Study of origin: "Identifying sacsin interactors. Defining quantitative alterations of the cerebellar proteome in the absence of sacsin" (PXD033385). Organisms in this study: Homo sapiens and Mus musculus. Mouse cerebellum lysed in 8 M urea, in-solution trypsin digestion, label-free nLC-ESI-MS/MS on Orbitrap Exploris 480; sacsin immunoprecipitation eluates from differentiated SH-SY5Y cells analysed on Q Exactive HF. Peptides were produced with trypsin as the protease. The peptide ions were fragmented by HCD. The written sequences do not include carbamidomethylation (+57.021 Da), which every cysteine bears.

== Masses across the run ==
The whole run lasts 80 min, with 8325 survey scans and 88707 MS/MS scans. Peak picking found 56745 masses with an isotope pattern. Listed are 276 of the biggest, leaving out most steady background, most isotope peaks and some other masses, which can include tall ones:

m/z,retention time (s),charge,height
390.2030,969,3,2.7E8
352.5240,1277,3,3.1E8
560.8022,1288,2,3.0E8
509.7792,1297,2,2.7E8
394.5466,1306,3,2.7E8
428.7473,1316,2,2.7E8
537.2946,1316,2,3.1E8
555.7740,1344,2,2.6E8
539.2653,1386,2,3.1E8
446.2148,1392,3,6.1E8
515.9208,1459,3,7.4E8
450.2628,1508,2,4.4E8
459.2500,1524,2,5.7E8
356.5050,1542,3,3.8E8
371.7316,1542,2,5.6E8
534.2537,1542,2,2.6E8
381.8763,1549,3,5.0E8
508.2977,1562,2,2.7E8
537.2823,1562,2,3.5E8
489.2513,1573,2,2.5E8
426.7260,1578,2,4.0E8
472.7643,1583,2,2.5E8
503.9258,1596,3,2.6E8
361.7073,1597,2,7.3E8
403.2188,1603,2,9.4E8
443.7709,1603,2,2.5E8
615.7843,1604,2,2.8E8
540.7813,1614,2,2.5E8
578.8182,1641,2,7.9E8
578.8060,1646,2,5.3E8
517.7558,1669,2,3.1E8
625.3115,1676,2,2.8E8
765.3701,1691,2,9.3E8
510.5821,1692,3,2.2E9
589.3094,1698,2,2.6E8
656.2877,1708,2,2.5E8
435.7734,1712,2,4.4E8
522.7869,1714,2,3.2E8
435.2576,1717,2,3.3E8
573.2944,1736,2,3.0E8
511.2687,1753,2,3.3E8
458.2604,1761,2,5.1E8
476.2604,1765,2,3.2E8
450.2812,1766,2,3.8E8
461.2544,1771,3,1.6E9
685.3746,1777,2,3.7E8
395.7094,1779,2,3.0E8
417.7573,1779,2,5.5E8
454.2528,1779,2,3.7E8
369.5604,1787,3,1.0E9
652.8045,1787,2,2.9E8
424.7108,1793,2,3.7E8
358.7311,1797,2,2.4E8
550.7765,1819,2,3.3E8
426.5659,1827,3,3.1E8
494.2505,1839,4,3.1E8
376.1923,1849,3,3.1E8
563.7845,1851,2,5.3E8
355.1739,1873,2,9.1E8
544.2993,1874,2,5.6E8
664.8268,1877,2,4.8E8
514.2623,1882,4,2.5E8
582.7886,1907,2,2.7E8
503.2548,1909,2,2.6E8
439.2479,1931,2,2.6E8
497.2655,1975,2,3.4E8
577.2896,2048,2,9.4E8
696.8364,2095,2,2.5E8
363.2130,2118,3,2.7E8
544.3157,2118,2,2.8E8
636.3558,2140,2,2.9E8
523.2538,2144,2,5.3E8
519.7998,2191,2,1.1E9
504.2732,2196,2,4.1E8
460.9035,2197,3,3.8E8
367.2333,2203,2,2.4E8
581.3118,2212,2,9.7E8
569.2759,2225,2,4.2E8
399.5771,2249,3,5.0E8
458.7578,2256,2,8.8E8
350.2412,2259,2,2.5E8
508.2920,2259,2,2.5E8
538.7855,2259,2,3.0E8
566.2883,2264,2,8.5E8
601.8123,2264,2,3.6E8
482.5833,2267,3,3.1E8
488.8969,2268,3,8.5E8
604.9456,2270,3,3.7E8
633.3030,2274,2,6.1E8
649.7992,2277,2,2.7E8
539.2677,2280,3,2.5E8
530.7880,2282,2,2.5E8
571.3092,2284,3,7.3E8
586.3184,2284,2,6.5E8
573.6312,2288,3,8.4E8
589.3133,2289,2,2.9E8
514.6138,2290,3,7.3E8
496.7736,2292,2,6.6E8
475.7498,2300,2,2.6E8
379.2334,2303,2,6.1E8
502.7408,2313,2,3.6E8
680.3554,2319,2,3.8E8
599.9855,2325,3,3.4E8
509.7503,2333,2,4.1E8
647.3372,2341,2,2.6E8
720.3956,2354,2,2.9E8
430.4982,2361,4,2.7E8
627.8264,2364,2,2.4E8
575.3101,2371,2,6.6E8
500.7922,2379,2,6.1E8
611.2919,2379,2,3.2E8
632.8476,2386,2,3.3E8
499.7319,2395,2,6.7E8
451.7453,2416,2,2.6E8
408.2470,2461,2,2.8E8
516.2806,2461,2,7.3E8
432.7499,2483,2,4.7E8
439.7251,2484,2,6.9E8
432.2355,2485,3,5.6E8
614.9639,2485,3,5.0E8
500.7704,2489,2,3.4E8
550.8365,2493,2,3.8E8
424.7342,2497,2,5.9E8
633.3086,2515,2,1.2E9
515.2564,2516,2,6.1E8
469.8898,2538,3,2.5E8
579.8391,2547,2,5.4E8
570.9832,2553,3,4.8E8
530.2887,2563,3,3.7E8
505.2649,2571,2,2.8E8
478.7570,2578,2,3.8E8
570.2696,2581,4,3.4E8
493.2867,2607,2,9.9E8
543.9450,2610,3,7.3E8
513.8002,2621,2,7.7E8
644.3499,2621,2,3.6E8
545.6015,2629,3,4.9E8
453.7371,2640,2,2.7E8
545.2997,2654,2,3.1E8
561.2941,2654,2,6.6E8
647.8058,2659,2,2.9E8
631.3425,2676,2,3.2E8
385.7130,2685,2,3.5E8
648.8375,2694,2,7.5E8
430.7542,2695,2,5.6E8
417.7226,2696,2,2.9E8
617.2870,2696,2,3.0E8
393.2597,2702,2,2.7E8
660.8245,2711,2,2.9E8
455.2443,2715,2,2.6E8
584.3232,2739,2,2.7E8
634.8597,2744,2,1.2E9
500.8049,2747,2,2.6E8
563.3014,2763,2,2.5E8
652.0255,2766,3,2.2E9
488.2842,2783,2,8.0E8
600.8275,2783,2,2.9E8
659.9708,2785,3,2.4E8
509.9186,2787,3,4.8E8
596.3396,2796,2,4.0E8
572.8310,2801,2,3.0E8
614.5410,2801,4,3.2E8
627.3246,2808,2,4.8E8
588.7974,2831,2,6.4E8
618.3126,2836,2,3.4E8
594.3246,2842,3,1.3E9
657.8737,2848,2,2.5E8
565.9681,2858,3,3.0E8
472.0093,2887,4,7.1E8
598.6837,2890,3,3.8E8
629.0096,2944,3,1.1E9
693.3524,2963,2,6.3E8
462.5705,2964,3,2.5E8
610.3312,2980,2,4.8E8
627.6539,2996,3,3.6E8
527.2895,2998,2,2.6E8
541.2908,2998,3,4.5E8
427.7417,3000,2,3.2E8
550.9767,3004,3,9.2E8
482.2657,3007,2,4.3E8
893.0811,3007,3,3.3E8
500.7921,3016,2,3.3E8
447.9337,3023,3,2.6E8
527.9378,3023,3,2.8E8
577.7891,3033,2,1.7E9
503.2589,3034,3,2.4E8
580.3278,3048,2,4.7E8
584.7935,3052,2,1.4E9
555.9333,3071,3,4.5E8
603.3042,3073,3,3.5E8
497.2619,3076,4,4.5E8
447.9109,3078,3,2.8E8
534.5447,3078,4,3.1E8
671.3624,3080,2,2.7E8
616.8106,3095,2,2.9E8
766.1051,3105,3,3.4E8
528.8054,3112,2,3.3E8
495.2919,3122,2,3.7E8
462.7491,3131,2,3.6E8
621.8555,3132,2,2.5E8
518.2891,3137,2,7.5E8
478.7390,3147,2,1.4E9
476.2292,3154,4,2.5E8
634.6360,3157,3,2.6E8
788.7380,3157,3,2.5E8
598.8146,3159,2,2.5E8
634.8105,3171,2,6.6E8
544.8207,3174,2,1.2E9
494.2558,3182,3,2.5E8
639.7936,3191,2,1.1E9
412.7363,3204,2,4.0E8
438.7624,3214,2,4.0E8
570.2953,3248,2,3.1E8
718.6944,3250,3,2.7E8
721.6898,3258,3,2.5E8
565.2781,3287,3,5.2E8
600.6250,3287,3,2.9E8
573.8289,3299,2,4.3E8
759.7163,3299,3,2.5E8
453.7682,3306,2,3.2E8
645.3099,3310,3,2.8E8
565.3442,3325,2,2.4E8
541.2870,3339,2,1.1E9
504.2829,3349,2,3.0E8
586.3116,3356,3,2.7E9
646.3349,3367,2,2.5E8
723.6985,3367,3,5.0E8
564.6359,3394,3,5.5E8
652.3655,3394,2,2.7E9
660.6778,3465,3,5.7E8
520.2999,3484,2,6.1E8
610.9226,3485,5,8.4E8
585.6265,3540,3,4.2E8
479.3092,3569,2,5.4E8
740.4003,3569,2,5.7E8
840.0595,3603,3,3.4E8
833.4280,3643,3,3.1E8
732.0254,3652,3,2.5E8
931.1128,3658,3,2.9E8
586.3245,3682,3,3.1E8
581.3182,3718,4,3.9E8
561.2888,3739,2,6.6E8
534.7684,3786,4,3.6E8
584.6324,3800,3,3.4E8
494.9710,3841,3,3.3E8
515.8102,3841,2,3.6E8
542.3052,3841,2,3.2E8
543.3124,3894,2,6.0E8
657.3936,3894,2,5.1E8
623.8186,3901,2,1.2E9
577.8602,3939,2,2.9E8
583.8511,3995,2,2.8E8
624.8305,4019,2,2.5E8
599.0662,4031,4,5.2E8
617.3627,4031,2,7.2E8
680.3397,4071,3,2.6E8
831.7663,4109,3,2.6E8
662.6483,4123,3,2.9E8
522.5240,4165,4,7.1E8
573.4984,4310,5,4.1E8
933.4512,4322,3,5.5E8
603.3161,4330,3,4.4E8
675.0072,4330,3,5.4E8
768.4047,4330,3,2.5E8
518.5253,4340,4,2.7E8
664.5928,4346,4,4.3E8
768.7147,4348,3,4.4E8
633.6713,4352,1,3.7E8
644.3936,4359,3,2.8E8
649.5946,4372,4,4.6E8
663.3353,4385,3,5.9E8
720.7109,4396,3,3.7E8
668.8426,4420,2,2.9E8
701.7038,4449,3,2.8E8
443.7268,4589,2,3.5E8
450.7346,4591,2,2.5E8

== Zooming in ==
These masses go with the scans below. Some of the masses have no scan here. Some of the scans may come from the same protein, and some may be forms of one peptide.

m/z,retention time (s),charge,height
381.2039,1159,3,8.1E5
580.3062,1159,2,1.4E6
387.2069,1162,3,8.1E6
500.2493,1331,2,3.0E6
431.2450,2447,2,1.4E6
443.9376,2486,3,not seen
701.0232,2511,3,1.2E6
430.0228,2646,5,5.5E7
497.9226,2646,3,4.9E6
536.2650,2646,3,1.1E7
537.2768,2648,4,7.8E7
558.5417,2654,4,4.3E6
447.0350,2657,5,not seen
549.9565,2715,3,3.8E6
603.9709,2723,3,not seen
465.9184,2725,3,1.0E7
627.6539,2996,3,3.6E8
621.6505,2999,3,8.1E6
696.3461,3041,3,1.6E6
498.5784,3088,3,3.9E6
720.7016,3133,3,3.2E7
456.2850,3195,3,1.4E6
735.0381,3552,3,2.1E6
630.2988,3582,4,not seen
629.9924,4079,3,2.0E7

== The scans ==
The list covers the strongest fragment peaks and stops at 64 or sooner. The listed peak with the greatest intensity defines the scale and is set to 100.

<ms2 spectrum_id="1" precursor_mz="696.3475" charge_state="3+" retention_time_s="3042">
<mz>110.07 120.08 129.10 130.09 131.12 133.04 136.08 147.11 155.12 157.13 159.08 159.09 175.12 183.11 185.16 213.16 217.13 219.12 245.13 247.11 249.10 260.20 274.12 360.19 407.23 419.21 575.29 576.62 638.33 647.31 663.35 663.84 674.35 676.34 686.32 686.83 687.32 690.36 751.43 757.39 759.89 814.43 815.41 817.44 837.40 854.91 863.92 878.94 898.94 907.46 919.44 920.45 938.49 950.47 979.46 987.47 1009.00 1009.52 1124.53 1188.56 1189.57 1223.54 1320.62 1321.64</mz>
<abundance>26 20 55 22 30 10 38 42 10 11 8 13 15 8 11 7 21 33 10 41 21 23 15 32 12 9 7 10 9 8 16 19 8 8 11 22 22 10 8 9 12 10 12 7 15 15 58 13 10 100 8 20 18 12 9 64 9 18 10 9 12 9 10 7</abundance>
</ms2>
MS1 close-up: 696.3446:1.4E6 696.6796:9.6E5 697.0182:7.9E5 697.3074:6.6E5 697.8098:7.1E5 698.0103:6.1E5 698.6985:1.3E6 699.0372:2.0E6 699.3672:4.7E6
Top hit: LCGENDRLNYTYSQLLK, probability 99%
Protein: Girdin (Ccdc88a, Q5SNZ0)
Matched peaks:
mz,ion
147.11,y1
260.20,y2
751.43,y6
814.43,y13++
878.94,y14++
907.46,y15++
987.47,y16++
274.12,b2
129.10,y1-H2O
130.09,y1-NH3
898.94,y15-NH3++
133.04,Imm-C(cam)
136.08,Imm-Y

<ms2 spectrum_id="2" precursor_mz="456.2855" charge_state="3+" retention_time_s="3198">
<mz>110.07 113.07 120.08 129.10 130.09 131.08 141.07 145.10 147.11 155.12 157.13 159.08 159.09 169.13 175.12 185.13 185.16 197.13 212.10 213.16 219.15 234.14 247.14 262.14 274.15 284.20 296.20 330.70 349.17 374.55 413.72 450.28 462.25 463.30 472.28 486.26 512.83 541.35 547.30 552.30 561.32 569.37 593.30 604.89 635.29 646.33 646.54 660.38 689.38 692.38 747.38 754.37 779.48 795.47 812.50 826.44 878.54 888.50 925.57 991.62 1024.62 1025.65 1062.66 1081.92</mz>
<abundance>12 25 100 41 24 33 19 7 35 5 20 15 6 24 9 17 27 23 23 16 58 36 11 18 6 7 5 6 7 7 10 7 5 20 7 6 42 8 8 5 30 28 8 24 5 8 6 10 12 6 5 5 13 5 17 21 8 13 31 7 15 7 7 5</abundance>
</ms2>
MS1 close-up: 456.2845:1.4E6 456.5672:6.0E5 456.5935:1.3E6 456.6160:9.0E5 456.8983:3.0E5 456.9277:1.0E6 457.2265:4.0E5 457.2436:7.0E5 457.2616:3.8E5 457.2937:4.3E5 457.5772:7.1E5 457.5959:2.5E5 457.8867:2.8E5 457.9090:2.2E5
Top hit: GTALVLARLPLDK, probability 99%
Protein: Transportin-3 (Tnpo3, Q6P2B1)
Matched peaks:
mz,ion
147.11,y1
262.14,y2
472.28,y4
812.50,y7
925.57,y8
463.30,y8++
512.83,y9++
569.37,y10++
604.89,y11++
159.08,b2
129.10,y1-H2O
130.09,y1-NH3
795.47,y7-NH3
141.07,b2-H2O
212.10,b3-H2O
878.54,b9-NH3
131.08,a2
450.28,precursor-H2O+++
284.20,int ALV
Another precursor seems to contribute: VFPVVHNLLDSK [z=3] - y2 234.14, b2 247.14, y3 349.17, y4 462.25, y6 689.38, y7 826.44

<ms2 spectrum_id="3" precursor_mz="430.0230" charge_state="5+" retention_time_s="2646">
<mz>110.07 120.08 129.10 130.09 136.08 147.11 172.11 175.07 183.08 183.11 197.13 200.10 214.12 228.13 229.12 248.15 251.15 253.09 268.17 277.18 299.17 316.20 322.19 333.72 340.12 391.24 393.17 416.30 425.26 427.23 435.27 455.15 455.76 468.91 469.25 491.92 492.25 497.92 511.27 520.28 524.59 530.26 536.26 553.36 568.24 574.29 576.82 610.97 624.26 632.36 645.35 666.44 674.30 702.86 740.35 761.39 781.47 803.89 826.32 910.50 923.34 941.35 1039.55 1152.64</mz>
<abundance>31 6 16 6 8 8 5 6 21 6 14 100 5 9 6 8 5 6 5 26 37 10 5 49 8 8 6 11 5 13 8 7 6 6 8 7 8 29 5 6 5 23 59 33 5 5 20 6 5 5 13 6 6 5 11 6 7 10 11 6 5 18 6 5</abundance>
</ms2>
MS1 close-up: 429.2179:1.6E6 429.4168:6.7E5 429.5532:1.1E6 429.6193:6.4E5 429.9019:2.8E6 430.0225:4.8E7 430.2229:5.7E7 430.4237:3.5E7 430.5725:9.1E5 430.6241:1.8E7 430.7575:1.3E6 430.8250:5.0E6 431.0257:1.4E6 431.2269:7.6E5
Top hit: AQVQLDSDHLEEDIHRLK, probability 99%
Protein: Neurofilament medium polypeptide (Nefm, P08553)
Matched peaks:
mz,ion
147.11,y1
416.30,y3
553.36,y4
277.18,y4++
666.44,y5
333.72,y5++
781.47,y6
391.24,y6++
910.50,y7
455.76,y7++
1039.55,y8
520.28,y8++
1152.64,y9
576.82,y9++
645.35,y10++
702.86,y11++
468.91,y11+++
497.92,y12+++
803.89,y13++
536.26,y13+++
200.10,b2
299.17,b3
427.23,b4
129.10,y1-H2O
130.09,y1-NH3
511.27,y8-H2O++
183.08,b2-NH3
172.11,a2
228.13,int QV
229.12,int LD
251.15,int HL
253.09,int DH
340.12,int SDH
455.15,int DSDH
110.07,Imm-H
469.25,y11+++ iso1

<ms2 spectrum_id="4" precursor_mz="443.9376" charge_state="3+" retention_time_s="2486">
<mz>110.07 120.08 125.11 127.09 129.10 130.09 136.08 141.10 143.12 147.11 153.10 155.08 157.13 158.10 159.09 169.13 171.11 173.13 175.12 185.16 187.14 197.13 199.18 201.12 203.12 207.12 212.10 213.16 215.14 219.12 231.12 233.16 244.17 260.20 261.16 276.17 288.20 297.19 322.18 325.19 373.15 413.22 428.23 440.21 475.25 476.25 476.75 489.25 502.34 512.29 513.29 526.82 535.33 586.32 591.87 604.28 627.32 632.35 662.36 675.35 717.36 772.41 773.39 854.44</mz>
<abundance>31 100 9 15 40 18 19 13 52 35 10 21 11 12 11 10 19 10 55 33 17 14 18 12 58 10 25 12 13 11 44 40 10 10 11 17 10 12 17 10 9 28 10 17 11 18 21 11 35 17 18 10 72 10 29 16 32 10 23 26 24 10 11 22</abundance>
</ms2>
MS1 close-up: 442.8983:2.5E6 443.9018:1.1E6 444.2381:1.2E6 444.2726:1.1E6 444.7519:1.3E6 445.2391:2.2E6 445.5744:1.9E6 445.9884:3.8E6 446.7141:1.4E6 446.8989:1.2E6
Top hit: FIQRSPVTLLR, probability 99%
Protein: Transportin-3 (Tnpo3, Q6P2B1)
Matched peaks:
mz,ion
175.12,y1
288.20,y2
502.34,y4
535.33,y9++
591.87,y10++
261.16,b2
632.35,b5
526.82,y9-NH3++
513.29,b9-NH3++
233.16,a2
120.08,Imm-F

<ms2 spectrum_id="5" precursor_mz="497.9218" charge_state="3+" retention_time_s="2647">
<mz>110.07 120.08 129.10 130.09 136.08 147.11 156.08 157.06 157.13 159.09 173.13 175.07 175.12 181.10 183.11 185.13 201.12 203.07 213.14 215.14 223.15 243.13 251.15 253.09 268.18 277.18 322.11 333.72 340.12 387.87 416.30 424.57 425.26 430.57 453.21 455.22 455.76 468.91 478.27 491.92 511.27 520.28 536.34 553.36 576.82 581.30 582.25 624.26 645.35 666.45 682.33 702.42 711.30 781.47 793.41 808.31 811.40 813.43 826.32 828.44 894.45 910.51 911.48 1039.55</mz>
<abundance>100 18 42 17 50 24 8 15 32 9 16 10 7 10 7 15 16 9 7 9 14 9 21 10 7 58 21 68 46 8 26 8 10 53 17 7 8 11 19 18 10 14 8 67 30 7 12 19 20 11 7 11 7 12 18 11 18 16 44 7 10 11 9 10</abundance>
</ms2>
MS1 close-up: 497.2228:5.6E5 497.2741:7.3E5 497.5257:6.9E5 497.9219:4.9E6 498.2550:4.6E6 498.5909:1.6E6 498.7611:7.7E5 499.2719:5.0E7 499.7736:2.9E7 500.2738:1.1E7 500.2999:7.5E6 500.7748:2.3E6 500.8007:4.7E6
Compared with scan 3, this peptide measures about 654.34 Da lighter. The two peak together, so the shorter may have broken off the longer in the ion source. Recurring here: scan 3's y6, y7, y7++, y8, y8++, y9++, y10++ and y11+++.
Top hit: SDHLEEDIHRLK, probability 99%
Protein: Neurofilament medium polypeptide (Nefm, P08553)
Matched peaks:
mz,ion
147.11,y1
416.30,y3
553.36,y4
277.18,y4++
333.72,y5++
781.47,y6
910.51,y7
455.76,y7++
1039.55,y8
520.28,y8++
576.82,y9++
645.35,y10++
430.57,y10+++
468.91,y11+++
203.07,b2
340.12,b3
453.21,b4
582.25,b5
711.30,b6
826.32,b7
129.10,y1-H2O
130.09,y1-NH3
511.27,y8-H2O++
322.11,b3-H2O
808.31,b7-H2O
175.07,a2
491.92,precursor-H2O+++
215.14,int LE-CO
223.15,int HL-CO
243.13,int LE
251.15,int HL
253.09,int DH
110.07,Imm-H

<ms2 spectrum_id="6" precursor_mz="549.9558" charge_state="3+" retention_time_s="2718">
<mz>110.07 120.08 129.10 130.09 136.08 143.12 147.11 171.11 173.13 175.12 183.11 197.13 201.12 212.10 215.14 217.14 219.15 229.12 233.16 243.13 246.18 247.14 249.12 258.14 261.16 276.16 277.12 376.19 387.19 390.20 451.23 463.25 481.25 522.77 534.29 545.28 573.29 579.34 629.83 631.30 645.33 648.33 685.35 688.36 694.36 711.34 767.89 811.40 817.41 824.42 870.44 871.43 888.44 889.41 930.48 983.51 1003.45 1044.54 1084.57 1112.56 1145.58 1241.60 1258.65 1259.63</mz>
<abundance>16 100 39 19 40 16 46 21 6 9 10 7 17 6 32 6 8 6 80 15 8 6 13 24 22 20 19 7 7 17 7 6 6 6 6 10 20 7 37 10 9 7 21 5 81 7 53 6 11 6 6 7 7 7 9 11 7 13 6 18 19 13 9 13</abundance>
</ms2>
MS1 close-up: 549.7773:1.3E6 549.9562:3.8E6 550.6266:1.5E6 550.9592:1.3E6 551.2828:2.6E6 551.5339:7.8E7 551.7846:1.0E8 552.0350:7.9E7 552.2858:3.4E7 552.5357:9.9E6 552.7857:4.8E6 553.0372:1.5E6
Top hit: LFELTGVRTPEEEK, probability 99%
Protein: VIP36-like protein (Lman2l, P59481)
Matched peaks:
mz,ion
147.11,y1
276.16,y2
631.30,y5
888.44,y7
522.77,y9++
1145.58,y10
573.29,y10++
1258.65,y11
629.83,y11++
694.36,y12++
767.89,y13++
261.16,b2
390.20,b3
129.10,y1-H2O
130.09,y1-NH3
258.14,y2-H2O
387.19,y3-H2O
870.44,y7-H2O
685.35,y12-H2O++
233.16,a2
197.13,int LT-H2O
215.14,int LT
243.13,int EL
249.12,int FE-CO
277.12,int FE
120.08,Imm-F

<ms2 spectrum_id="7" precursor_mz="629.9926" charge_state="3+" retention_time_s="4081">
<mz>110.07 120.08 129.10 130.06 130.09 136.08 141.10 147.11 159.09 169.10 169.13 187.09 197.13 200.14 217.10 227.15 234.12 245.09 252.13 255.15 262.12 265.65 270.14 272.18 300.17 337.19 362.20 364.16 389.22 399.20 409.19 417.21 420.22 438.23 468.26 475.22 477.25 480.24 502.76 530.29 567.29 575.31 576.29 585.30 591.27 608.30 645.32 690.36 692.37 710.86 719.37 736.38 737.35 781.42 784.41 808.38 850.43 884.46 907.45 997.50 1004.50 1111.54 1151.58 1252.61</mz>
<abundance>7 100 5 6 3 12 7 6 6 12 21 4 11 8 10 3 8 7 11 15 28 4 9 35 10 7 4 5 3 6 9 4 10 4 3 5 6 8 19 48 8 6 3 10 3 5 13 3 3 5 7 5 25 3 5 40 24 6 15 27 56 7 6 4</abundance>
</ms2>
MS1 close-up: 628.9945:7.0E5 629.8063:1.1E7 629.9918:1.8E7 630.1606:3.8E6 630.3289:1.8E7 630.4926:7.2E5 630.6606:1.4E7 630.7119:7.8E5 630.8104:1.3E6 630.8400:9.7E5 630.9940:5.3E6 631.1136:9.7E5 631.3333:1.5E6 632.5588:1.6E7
Top hit: WLPAPATFPVYDPASGAK, probability 99%
Protein: Succinate-semialdehyde dehydrogenase, mitochondrial (Aldh5a1, Q8BWF0)
Matched peaks:
mz,ion
147.11,y1
362.20,y4
530.29,y6
265.65,y6++
645.32,y7
808.38,y8
907.45,y9
1004.50,y10
502.76,y10++
1151.58,y11
576.29,y11++
1252.61,y12
710.86,y14++
300.17,b2
468.26,b4
884.46,b8
129.10,y1-H2O
130.09,y1-NH3
272.18,a2
141.10,int PA-CO
169.10,int PA
169.13,int PV-CO
197.13,int PV
252.13,int PAT-H2O
270.14,int PAT
337.19,int PAPA
438.23,int PAPAT
475.22,int PVYD
585.30,int PAPATF
120.08,Imm-F
136.08,Imm-Y
159.09,Imm-W
Another precursor seems to contribute: FNFLEQAFDK [z=2] - b2 262.12, y4 480.24, y5 608.30, y6 737.35, y7 850.43, y8 997.50, y9 1111.54

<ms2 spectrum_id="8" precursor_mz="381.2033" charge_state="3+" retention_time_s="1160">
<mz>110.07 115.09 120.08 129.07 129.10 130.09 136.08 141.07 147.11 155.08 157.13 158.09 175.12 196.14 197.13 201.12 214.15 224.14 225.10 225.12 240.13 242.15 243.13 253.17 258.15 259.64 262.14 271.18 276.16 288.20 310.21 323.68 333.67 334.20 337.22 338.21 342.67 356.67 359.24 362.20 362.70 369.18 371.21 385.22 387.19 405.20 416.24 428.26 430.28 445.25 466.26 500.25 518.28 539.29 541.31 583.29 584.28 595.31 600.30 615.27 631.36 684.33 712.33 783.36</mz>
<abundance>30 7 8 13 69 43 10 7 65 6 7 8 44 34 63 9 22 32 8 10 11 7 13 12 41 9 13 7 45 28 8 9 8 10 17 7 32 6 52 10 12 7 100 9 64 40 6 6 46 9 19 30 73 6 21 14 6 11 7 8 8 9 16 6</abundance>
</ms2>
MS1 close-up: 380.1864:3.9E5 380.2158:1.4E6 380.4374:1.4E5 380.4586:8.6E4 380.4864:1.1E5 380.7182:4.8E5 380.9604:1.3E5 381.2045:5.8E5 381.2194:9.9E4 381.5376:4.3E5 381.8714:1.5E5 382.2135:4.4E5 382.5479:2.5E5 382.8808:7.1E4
Top hit: LRDDT[-18.0106]EAAIR, probability 50% / LRDDTE[-18.0106]AAIR, probability 35%
Protein: Neurofilament medium polypeptide (Nefm, P08553)
Matched peaks for the first candidate:
mz,ion
175.12,y1
288.20,y2
359.24,y3
430.28,y4
385.22,b3
500.25,b4
583.29,b5
712.33,b6
356.67,b6++
783.36,b7
158.09,y1-NH3
271.18,y2-NH3
541.31,y5-H2O
253.17,b2-NH3
684.33,a6

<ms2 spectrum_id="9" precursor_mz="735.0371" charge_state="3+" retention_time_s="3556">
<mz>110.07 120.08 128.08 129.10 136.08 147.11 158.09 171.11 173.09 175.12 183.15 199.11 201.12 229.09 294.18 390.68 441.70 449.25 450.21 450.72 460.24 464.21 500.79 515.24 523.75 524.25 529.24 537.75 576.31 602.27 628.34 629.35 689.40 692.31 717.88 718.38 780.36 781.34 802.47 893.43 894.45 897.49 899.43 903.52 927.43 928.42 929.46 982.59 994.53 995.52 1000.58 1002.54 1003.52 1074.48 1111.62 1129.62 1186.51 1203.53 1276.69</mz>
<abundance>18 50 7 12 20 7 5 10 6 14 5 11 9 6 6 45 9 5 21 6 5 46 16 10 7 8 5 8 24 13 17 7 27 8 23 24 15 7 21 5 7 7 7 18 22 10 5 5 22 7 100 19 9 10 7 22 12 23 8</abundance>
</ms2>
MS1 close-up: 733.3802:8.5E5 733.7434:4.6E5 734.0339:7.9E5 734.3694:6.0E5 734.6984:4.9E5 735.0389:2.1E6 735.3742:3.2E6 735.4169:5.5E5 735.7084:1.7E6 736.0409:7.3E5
Top hit: [+43.0058]-RHQSGGNFFEPTLLSNVTR, probability 80%
Protein: Succinate-semialdehyde dehydrogenase, mitochondrial (Aldh5a1, Q8BWF0), if the peptide is right
Matched peaks:
mz,ion
175.12,y1
576.31,y5
689.40,y6
802.47,y7
903.52,y8
1000.58,y9
500.79,y9++
1129.62,y10
1276.69,y11
780.36,b7
390.68,b7++
927.43,b8
464.21,b8++
1074.48,b9
537.75,b9++
1203.53,b10
602.27,b10++
158.09,y1-NH3
1111.62,y10-H2O
529.24,b9-NH3++
1186.51,b10-NH3
692.31,b12-H2O++
171.11,int PT-CO
199.11,int PT
201.12,int LS
229.09,int GGN
110.07,Imm-H
120.08,Imm-F

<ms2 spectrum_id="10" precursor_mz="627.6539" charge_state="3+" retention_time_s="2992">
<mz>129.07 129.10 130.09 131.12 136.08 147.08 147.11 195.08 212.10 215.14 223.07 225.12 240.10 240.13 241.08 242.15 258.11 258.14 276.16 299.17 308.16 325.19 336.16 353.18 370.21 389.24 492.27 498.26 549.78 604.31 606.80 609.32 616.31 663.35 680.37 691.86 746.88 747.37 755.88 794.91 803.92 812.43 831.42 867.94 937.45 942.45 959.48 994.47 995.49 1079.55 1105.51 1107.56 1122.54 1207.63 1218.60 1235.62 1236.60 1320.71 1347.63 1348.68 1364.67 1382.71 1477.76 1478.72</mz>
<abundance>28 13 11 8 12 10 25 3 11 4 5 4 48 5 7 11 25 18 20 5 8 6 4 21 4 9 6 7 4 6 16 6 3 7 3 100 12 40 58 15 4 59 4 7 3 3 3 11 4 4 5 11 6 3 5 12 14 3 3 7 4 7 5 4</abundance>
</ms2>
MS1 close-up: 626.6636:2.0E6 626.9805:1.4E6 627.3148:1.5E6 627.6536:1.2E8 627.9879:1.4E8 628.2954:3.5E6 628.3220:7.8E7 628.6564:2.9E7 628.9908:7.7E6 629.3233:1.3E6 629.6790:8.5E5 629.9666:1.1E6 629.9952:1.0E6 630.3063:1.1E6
Top hit: EQLQGLNDRFAGYIEK, probability 99%
Protein: Neurofilament medium polypeptide (Nefm, P08553)
Matched peaks:
mz,ion
147.11,y1
276.16,y2
389.24,y3
609.32,y5
492.27,y8++
549.78,y9++
606.80,y10++
663.35,y11++
1382.71,y12
691.86,y12++
755.88,y13++
812.43,y14++
258.11,b2
129.10,y1-H2O
130.09,y1-NH3
258.14,y2-H2O
746.88,y13-H2O++
747.37,y13-NH3++
803.92,y14-NH3++
240.10,b2-H2O
241.08,b2-NH3
353.18,b3-H2O
129.07,int AG
242.15,int QL
299.17,int LQG
370.21,int QLQ
136.08,Imm-Y

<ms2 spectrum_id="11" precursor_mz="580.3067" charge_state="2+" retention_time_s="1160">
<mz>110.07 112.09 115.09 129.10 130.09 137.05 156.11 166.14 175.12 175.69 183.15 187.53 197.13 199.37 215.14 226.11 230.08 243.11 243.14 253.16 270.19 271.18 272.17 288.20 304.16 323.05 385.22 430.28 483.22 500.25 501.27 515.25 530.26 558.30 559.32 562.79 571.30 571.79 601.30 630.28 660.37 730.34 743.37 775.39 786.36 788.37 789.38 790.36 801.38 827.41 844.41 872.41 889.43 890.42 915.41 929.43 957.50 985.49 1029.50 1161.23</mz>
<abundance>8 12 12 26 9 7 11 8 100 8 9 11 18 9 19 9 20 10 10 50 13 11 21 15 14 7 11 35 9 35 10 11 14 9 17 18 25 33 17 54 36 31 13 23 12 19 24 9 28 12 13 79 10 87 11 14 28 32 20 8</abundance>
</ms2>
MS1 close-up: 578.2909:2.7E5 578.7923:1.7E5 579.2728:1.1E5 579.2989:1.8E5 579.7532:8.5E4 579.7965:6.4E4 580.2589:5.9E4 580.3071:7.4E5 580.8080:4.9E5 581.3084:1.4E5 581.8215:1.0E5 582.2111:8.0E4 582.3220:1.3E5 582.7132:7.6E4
Top hit: LRDDTEAAIR, probability 99%
Protein: Neurofilament medium polypeptide (Nefm, P08553)
Matched peaks:
mz,ion
175.12,y1
288.20,y2
430.28,y4
559.32,y5
660.37,y6
775.39,y7
890.42,y8
270.19,b2
385.22,b3
500.25,b4
601.30,b5
730.34,b6
801.38,b7
872.41,b8
985.49,b9
271.18,y2-NH3
1029.50,y9-NH3
515.25,y9-NH3++
253.16,b2-NH3
483.22,b4-NH3
844.41,a8
957.50,a9
571.30,precursor-H2O++
571.79,precursor-NH3++
112.09,Imm-R-NH3

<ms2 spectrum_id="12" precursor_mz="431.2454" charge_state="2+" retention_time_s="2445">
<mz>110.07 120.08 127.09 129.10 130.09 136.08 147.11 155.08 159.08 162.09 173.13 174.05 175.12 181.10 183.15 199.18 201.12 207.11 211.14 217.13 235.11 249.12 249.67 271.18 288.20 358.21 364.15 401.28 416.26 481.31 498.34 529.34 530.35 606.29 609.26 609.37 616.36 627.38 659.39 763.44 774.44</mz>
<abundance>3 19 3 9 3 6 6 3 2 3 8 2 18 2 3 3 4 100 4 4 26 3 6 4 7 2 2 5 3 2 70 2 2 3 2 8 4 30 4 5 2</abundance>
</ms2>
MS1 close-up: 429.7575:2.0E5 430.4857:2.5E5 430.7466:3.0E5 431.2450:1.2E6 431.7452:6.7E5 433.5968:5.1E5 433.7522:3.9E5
Top hit: SFEPILR, probability 99%
Protein: Protein zer-1 homolog (Zer1, Q80ZJ6)
Matched peaks:
mz,ion
175.12,y1
288.20,y2
401.28,y3
498.34,y4
249.67,y4++
627.38,y5
774.44,y6
235.11,b2
364.15,b3
271.18,y2-NH3
481.31,y4-NH3
609.37,y5-H2O
207.11,a2
183.15,int PI-CO
211.14,int PI
120.08,Imm-F

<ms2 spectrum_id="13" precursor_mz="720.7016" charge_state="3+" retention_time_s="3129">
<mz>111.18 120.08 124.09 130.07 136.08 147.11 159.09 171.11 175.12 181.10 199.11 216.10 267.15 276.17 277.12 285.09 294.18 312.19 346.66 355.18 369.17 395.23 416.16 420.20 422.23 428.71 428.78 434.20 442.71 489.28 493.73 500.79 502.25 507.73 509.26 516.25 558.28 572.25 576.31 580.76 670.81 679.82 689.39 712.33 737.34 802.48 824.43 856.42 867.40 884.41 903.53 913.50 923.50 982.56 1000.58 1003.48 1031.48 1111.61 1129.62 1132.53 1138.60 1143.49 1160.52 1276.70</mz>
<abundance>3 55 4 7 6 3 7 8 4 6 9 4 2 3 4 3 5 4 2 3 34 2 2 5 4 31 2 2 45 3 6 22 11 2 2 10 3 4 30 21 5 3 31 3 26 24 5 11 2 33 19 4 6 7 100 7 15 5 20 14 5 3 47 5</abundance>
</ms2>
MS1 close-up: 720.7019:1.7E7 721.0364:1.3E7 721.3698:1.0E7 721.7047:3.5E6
Top hit: RHQSGGNFFEPTLLSNVTR, probability 99%
Protein: Succinate-semialdehyde dehydrogenase, mitochondrial (Aldh5a1, Q8BWF0)
Matched peaks:
mz,ion
175.12,y1
276.17,y2
489.28,y4
576.31,y5
689.39,y6
802.48,y7
903.53,y8
1000.58,y9
500.79,y9++
1129.62,y10
1276.70,y11
422.23,b3
509.26,b4
737.34,b7
369.17,b7++
884.41,b8
442.71,b8++
1031.48,b9
516.25,b9++
1160.52,b10
580.76,b10++
679.82,b12++
982.56,y9-H2O
1111.61,y10-H2O
434.20,b8-NH3++
507.73,b9-NH3++
1143.49,b10-NH3
572.25,b10-NH3++
670.81,b12-H2O++
856.42,a8
1132.53,a10
171.11,int PT-CO
181.10,int PT-H2O
199.11,int PT
216.10,int QS
277.12,int FE
294.18,int PTL-H2O
312.19,int PTL
120.08,Imm-F

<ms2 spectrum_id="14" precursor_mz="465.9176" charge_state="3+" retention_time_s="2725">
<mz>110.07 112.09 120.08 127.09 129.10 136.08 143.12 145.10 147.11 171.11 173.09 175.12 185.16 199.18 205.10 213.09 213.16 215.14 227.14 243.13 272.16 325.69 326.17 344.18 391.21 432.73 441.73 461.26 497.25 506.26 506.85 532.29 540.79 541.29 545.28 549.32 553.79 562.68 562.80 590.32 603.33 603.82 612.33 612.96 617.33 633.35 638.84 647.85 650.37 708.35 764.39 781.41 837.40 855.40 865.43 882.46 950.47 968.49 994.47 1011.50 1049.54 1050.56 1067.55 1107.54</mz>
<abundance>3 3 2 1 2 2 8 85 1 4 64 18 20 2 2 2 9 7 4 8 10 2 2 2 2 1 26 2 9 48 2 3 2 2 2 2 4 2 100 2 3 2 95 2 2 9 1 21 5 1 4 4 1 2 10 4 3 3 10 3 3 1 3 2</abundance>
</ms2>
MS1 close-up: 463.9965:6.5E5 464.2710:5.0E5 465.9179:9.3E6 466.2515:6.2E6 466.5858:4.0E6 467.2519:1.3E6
Top hit: TAVLETMTAFRR, probability 99%
Protein: Delta-aminolevulinic acid dehydratase (Alad, P10518)
Matched peaks:
mz,ion
175.12,y1
549.32,y4
650.37,y5
325.69,y5++
781.41,y6
391.21,y6++
882.46,y7
441.73,y7++
1011.50,y8
506.26,y8++
562.80,y9++
612.33,y10++
647.85,y11++
173.09,b2
272.16,b3
461.26,y3-NH3
532.29,y4-NH3
633.35,y5-NH3
764.39,y6-NH3
865.43,y7-NH3
432.73,y7-H2O++
994.47,y8-NH3
497.25,y8-H2O++
553.79,y9-H2O++
603.33,y10-H2O++
603.82,y10-NH3++
638.84,y11-H2O++
145.10,a2
143.12,int AV-CO
171.11,int AV
185.16,int VL-CO
213.16,int VL
215.14,int LE-CO
243.13,int LE
326.17,int LET-H2O
344.18,int LET
112.09,Imm-R-NH3
120.08,Imm-F

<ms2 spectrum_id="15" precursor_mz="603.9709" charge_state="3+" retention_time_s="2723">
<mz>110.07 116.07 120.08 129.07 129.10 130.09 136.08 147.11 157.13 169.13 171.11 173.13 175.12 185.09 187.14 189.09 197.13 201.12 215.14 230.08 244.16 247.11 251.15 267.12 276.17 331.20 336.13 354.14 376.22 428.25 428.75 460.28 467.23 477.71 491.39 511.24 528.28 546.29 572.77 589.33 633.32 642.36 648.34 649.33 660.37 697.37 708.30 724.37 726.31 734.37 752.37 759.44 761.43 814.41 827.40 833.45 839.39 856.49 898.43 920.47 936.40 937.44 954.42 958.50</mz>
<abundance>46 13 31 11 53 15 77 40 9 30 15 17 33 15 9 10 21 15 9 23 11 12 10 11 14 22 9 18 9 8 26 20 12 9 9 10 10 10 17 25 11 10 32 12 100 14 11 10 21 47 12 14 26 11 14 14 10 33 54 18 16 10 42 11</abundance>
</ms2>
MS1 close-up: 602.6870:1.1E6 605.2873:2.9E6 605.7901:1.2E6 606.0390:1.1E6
Top hit: ESHLSN[+0.9840]GLDPVAETAIR, probability 95%
Protein: Phospholipid transfer protein C2CD2L (C2cd2l, Q80X80)
Matched peaks:
mz,ion
175.12,y1
460.28,y4
589.33,y5
660.37,y6
759.44,y7
856.49,y8
428.75,y8++
354.14,b3
467.23,b4
726.31,b7
839.39,b8
954.42,b9
477.71,b9++
642.36,y6-H2O
336.13,b3-H2O
708.30,b7-H2O
936.40,b9-H2O
189.09,a2
110.07,Imm-H

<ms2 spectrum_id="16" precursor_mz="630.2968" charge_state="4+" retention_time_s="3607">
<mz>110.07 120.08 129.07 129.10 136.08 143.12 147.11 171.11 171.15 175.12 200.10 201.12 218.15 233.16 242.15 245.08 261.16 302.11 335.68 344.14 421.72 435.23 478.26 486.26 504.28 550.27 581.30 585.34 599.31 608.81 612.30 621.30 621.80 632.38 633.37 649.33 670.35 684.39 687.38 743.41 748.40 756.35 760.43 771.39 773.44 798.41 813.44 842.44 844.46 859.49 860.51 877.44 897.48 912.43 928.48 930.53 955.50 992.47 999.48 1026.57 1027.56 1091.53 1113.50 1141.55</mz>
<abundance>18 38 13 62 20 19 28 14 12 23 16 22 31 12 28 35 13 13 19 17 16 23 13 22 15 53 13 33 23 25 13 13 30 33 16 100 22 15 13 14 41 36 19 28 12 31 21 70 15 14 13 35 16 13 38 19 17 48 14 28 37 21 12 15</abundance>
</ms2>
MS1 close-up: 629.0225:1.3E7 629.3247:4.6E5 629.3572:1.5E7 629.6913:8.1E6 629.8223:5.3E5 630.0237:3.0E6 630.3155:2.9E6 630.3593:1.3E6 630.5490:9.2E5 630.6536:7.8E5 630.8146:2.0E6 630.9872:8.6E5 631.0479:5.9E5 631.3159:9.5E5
Top hit: unidentified

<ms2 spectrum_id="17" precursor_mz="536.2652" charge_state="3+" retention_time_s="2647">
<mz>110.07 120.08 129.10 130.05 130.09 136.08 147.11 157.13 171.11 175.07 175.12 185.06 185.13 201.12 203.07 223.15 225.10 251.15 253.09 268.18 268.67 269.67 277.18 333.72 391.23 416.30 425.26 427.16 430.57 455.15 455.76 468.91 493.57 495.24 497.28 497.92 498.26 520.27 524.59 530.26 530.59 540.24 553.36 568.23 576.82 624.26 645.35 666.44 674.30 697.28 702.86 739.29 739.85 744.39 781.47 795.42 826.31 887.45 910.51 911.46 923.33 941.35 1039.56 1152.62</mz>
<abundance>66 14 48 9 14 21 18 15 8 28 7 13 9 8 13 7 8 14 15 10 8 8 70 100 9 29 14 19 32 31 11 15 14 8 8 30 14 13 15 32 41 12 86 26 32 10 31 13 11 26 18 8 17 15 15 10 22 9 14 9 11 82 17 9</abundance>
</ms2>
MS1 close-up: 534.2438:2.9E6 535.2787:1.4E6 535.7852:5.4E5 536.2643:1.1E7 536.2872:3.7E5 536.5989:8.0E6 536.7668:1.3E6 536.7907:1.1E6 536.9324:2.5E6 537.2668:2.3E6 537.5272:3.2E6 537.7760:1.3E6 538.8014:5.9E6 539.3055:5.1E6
Relative to scan 5, this peptide measures about 115.03 Da heavier. The two peak together, so the shorter may have broken off the longer in the ion source. Recurring here: that scan's y7, y7++, y8, y8++, y9++, y10++, y10+++ and y11+++. Moved by the same mass: scan 5's b3 to 455.15 (b4 here), b4 to 568.23 (b5 here), b5 to 697.28 (b6 here), b6 to 826.31 (b7 here), b7 to 941.35 (b8 here).
Top hit: DSDHLEEDIHRLK, probability 99%
Protein: Neurofilament medium polypeptide (Nefm, P08553)
Matched peaks:
mz,ion
147.11,y1
416.30,y3
553.36,y4
277.18,y4++
666.44,y5
333.72,y5++
781.47,y6
391.23,y6++
910.51,y7
455.76,y7++
1039.56,y8
520.27,y8++
576.82,y9++
645.35,y10++
430.57,y10+++
702.86,y11++
468.91,y11+++
497.92,y12+++
203.07,b2
455.15,b4
568.23,b5
697.28,b6
826.31,b7
941.35,b8
674.30,b11++
129.10,y1-H2O
130.09,y1-NH3
268.67,y4-NH3++
185.06,b2-H2O
923.33,b8-H2O
175.07,a2
427.16,a4
540.24,a5
530.26,precursor-H2O+++
530.59,precursor-NH3+++
223.15,int HL-CO
225.10,int DH-CO
251.15,int HL
253.09,int DH
110.07,Imm-H

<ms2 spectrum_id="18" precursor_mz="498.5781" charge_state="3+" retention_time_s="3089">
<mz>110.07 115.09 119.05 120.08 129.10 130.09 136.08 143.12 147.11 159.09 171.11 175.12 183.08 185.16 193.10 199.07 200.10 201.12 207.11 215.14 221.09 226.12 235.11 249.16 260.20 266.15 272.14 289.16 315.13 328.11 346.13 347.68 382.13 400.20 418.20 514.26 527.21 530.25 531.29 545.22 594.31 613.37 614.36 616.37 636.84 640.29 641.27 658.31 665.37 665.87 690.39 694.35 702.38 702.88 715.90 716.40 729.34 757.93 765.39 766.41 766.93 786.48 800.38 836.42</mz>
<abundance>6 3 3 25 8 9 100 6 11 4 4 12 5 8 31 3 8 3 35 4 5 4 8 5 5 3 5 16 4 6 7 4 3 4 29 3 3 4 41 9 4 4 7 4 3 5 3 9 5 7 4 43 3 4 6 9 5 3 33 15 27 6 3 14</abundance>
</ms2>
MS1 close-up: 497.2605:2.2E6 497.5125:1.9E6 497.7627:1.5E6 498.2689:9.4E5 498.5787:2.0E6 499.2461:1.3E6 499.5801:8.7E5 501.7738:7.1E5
Top hit: AQDTELAAYLENR, probability 99%
Protein: Diacylglycerol kinase zeta (Dgkz, Q80UP3)
Matched peaks:
mz,ion
175.12,y1
289.16,y2
418.20,y3
531.29,y4
266.15,y4++
694.35,y5
347.68,y5++
765.39,y6
836.42,y7
200.10,b2
315.13,b3
545.22,b5
658.31,b6
729.34,b7
800.38,b8
272.14,y2-NH3
400.20,y3-H2O
514.26,y4-NH3
183.08,b2-NH3
527.21,b5-H2O
640.29,b6-H2O
641.27,b6-NH3
207.11,int AY-CO
235.11,int AY
328.11,int DTE-H2O
346.13,int DTE
136.08,Imm-Y

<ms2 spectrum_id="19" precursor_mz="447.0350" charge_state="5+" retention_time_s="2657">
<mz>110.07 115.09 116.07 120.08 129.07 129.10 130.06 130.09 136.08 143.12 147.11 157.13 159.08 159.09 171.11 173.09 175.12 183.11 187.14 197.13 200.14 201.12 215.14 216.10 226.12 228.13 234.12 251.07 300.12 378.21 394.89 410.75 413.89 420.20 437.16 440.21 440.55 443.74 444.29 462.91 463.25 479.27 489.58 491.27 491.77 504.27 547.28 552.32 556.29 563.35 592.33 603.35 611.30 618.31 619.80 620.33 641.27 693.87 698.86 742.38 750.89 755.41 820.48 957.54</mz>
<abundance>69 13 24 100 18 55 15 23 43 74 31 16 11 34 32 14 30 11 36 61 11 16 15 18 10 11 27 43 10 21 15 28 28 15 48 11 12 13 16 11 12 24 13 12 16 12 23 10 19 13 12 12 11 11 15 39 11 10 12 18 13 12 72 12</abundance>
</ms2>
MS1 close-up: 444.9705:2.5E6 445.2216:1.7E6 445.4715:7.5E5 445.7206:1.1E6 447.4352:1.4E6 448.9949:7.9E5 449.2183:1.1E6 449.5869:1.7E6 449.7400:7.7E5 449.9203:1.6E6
Top hit: AVTNMTLNFGPQHPAAHGVLR, probability 90%
Protein: NADH dehydrogenase [ubiquinone] iron-sulfur protein 2, mitochondrial (Ndufs2, Q91WD5)
Matched peaks:
mz,ion
175.12,y1
444.29,y4
820.48,y8
410.75,y8++
957.54,y9
479.27,y9++
394.89,y11+++
620.33,y12++
413.89,y12+++
693.87,y13++
462.91,y13+++
750.89,y14++
171.11,b2
742.38,y14-NH3++
143.12,a2
420.20,int GPQH
110.07,Imm-H
120.08,Imm-F
463.25,y13+++ iso1

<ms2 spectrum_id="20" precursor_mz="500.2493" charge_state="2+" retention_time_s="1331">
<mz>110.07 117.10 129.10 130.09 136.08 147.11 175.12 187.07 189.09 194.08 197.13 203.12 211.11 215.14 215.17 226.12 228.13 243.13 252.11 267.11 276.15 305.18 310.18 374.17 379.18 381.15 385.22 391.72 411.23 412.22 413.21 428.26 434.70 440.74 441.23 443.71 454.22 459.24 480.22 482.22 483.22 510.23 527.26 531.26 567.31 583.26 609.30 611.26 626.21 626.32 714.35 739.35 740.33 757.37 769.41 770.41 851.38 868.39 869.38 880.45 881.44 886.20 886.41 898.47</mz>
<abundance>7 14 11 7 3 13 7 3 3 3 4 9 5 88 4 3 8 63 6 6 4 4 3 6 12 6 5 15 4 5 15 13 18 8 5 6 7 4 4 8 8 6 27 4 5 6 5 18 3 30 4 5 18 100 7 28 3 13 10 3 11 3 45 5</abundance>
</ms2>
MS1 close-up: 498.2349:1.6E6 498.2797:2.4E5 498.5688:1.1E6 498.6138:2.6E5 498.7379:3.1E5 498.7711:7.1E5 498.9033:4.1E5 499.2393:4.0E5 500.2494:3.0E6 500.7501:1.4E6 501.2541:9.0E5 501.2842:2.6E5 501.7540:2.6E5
Top hit: LEMVNHEK, probability 99%
Protein: Neurofilament medium polypeptide (Nefm, P08553)
Matched peaks:
mz,ion
147.11,y1
276.15,y2
413.21,y3
527.26,y4
626.32,y5
757.37,y6
379.18,y6++
886.41,y7
443.71,y7++
243.13,b2
374.17,b3
129.10,y1-H2O
130.09,y1-NH3
510.23,y4-NH3
609.30,y5-NH3
739.35,y6-H2O
740.33,y6-NH3
868.39,y7-H2O
869.38,y7-NH3
434.70,y7-H2O++
215.14,a2
252.11,int NH
267.11,int HE
381.15,int NHE
480.22,int VNHE
110.07,Imm-H

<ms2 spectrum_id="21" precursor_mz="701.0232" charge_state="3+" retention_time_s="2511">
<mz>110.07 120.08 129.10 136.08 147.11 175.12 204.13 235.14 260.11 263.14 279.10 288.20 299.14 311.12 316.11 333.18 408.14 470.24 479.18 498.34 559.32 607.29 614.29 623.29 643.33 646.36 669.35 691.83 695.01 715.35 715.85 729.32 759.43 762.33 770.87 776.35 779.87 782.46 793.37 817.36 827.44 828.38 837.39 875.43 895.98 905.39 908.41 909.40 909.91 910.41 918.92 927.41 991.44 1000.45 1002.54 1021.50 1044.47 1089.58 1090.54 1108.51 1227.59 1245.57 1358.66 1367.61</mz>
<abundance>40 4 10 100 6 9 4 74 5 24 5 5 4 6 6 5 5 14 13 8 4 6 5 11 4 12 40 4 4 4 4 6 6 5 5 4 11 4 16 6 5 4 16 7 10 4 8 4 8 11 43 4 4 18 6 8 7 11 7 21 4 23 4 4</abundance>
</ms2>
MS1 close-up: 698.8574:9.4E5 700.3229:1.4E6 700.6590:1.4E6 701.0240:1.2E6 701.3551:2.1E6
Top hit: [+42.0106]-MHHQSVLHSGYFHPLLR, probability 99%
Protein: Delta-aminolevulinic acid dehydratase (Alad, P10518)
Matched peaks:
mz,ion
175.12,y1
288.20,y2
498.34,y4
782.46,y6
1002.54,y8
1089.58,y9
827.44,y14++
895.98,y15++
643.33,y16+++
311.12,b2
762.33,b6
875.43,b7
793.37,b13-H2O++
695.01,precursor-H2O+++
110.07,Imm-H
120.08,Imm-F
136.08,Imm-Y
Another precursor seems to contribute: VYYDEAIHSIDWHHEGK [z=3] - y1 147.11, y2 204.13, b2 263.14, y3 333.18, y4 470.24, y5 607.29, y9 1108.51, y10 1245.57, y11 1358.66

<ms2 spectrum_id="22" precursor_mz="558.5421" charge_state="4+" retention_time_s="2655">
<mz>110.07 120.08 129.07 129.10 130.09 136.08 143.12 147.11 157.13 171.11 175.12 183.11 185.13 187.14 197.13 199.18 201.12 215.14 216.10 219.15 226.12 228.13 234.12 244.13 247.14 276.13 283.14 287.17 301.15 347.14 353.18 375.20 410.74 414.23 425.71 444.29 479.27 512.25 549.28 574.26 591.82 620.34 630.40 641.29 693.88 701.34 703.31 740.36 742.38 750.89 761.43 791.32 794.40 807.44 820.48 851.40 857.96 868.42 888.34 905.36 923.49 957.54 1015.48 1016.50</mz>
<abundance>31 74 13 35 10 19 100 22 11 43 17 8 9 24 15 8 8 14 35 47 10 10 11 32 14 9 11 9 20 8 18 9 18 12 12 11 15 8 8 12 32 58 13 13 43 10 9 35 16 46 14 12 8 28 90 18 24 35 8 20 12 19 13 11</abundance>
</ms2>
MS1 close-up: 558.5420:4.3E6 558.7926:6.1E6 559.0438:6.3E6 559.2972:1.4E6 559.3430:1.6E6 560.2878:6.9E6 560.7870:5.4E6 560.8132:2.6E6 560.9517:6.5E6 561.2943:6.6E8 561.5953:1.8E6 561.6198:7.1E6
Same neutral mass as scan 19, at another charge and at about the same time. The peaks in common include that scan's y4, y8, y8++, y9, y9++, y12++, y13++ and y14++.
Top hit: AVTNMTLNFGPQHPAAHGVLR, probability 99%
Protein: NADH dehydrogenase [ubiquinone] iron-sulfur protein 2, mitochondrial (Ndufs2, Q91WD5)
Matched peaks:
mz,ion
175.12,y1
444.29,y4
820.48,y8
410.74,y8++
957.54,y9
479.27,y9++
591.82,y11++
620.34,y12++
693.88,y13++
750.89,y14++
807.44,y15++
857.96,y16++
923.49,y17++
171.11,b2
742.38,y14-NH3++
143.12,a2
183.11,int VT-H2O
187.14,int TL-CO
197.13,int TL-H2O
201.12,int VT
215.14,int TL
216.10,int TN
226.12,int PQ
228.13,int LN
283.14,int GPQ
347.14,int TNM
110.07,Imm-H
120.08,Imm-F
Another precursor seems to contribute: VFQVEYAMK [z=2] - y1 147.11, b2 247.14, b3 375.20, y4 512.25, y6 740.36, y7 868.42

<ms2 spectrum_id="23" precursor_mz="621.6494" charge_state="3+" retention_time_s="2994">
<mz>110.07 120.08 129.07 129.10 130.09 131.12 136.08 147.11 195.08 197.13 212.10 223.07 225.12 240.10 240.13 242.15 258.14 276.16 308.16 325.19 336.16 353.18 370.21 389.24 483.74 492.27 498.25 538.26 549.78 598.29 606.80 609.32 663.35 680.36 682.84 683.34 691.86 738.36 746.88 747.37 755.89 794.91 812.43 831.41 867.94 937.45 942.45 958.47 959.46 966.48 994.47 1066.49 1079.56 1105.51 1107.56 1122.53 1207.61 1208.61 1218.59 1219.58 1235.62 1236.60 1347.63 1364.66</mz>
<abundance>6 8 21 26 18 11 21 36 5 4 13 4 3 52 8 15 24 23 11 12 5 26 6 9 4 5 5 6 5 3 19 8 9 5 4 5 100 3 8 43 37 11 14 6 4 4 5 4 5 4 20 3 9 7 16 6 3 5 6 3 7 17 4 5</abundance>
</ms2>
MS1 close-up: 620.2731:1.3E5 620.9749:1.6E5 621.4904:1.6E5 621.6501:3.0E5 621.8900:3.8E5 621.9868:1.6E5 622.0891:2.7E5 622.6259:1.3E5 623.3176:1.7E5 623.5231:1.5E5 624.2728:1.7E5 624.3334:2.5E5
Against scan 10, this peptide measures about 18.01 Da lighter. Recurring here: that scan's y5, y8++, y9++, y10++, y11++, y12++, y13++ and y14++. Shifted by that mass: scan 10's b2 to 240.10.
Top hit: [-18.0106]-EQLQGLNDRFAGYIEK, probability 75%
Protein: Neurofilament medium polypeptide (Nefm, P08553), if the peptide is right
Matched peaks:
mz,ion
147.11,y1
276.16,y2
389.24,y3
609.32,y5
680.36,y6
492.27,y8++
549.78,y9++
606.80,y10++
663.35,y11++
691.86,y12++
755.89,y13++
812.43,y14++
240.10,b2
353.18,b3
538.26,b5
129.10,y1-H2O
130.09,y1-NH3
258.14,y2-H2O
598.29,y10-NH3++
683.34,y12-NH3++
746.88,y13-H2O++
867.94,y15-NH3++
223.07,b2-NH3
336.16,b3-NH3
747.37,b7-H2O
1236.60,b11-H2O
212.10,a2
325.19,a3
129.07,int AG
242.15,int QL
370.21,int QLQ
120.08,Imm-F
136.08,Imm-Y

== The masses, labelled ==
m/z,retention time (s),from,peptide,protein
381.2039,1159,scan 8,LRDDT[-18.0106]EAAIR (site uncertain),Nefm
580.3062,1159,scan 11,LRDDTEAAIR,Nefm
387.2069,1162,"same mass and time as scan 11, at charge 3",LRDDTEAAIR,Nefm
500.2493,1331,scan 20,LEMVNHEK,Nefm
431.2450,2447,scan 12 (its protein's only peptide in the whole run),SFEPILR,Zer1 (rests on one peptide)
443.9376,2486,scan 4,FIQRSPVTLLR,Tnpo3
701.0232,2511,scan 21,[+42.0106]-MHHQSVLHSGYFHPLLR,Alad
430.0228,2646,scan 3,AQVQLDSDHLEEDIHRLK,Nefm
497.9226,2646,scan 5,SDHLEEDIHRLK,Nefm
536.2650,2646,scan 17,DSDHLEEDIHRLK,Nefm
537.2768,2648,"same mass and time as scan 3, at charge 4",AQVQLDSDHLEEDIHRLK,Nefm
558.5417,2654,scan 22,AVTNMTLNFGPQHPAAHGVLR,Ndufs2
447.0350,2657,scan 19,AVTNMTLNFGPQHPAAHGVLR,Ndufs2
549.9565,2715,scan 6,LFELTGVRTPEEEK,Lman2l
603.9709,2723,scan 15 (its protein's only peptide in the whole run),ESHLSN[+0.9840]GLDPVAETAIR,C2cd2l (rests on one peptide)
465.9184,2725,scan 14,TAVLETMTAFRR,Alad
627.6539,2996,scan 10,EQLQGLNDRFAGYIEK,Nefm
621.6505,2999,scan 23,[-18.0106]-EQLQGLNDRFAGYIEK (uncertain),"Nefm, if the peptide is right"
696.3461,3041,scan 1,LCGENDRLNYTYSQLLK,Ccdc88a
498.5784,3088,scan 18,AQDTELAAYLENR,Dgkz
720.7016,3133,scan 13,RHQSGGNFFEPTLLSNVTR,Aldh5a1
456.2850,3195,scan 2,GTALVLARLPLDK,Tnpo3
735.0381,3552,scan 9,[+43.0058]-RHQSGGNFFEPTLLSNVTR (uncertain),"Aldh5a1, if the peptide is right"
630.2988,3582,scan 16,unknown,-
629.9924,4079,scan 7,WLPAPATFPVYDPASGAK,Aldh5a1

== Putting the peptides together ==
- Scans 2 and 4: 2 peptides of Transportin-3 (Tnpo3, Q6P2B1). These scans cover residues 564-576 and 759-769 of its 923 residues.
- Scans 3, 5, 8, 10, 11, 17 and 20: 6 peptides of Neurofilament medium polypeptide (Nefm, P08553). These scans cover residues 101-116, 159-184 and 193-202 of its 848 residues. Scan 23 may belong here too.
- Scans 7 and 13: 2 peptides of Succinate-semialdehyde dehydrogenase, mitochondrial (Aldh5a1, Q8BWF0). These scans cover residues 57-74 and 400-418 of its 523 residues. Scan 9 may belong here too.
- Scans 14 and 21: 2 peptides of Delta-aminolevulinic acid dehydratase (Alad, P10518). These scans cover residues 1-17 and 298-309 of its 330 residues.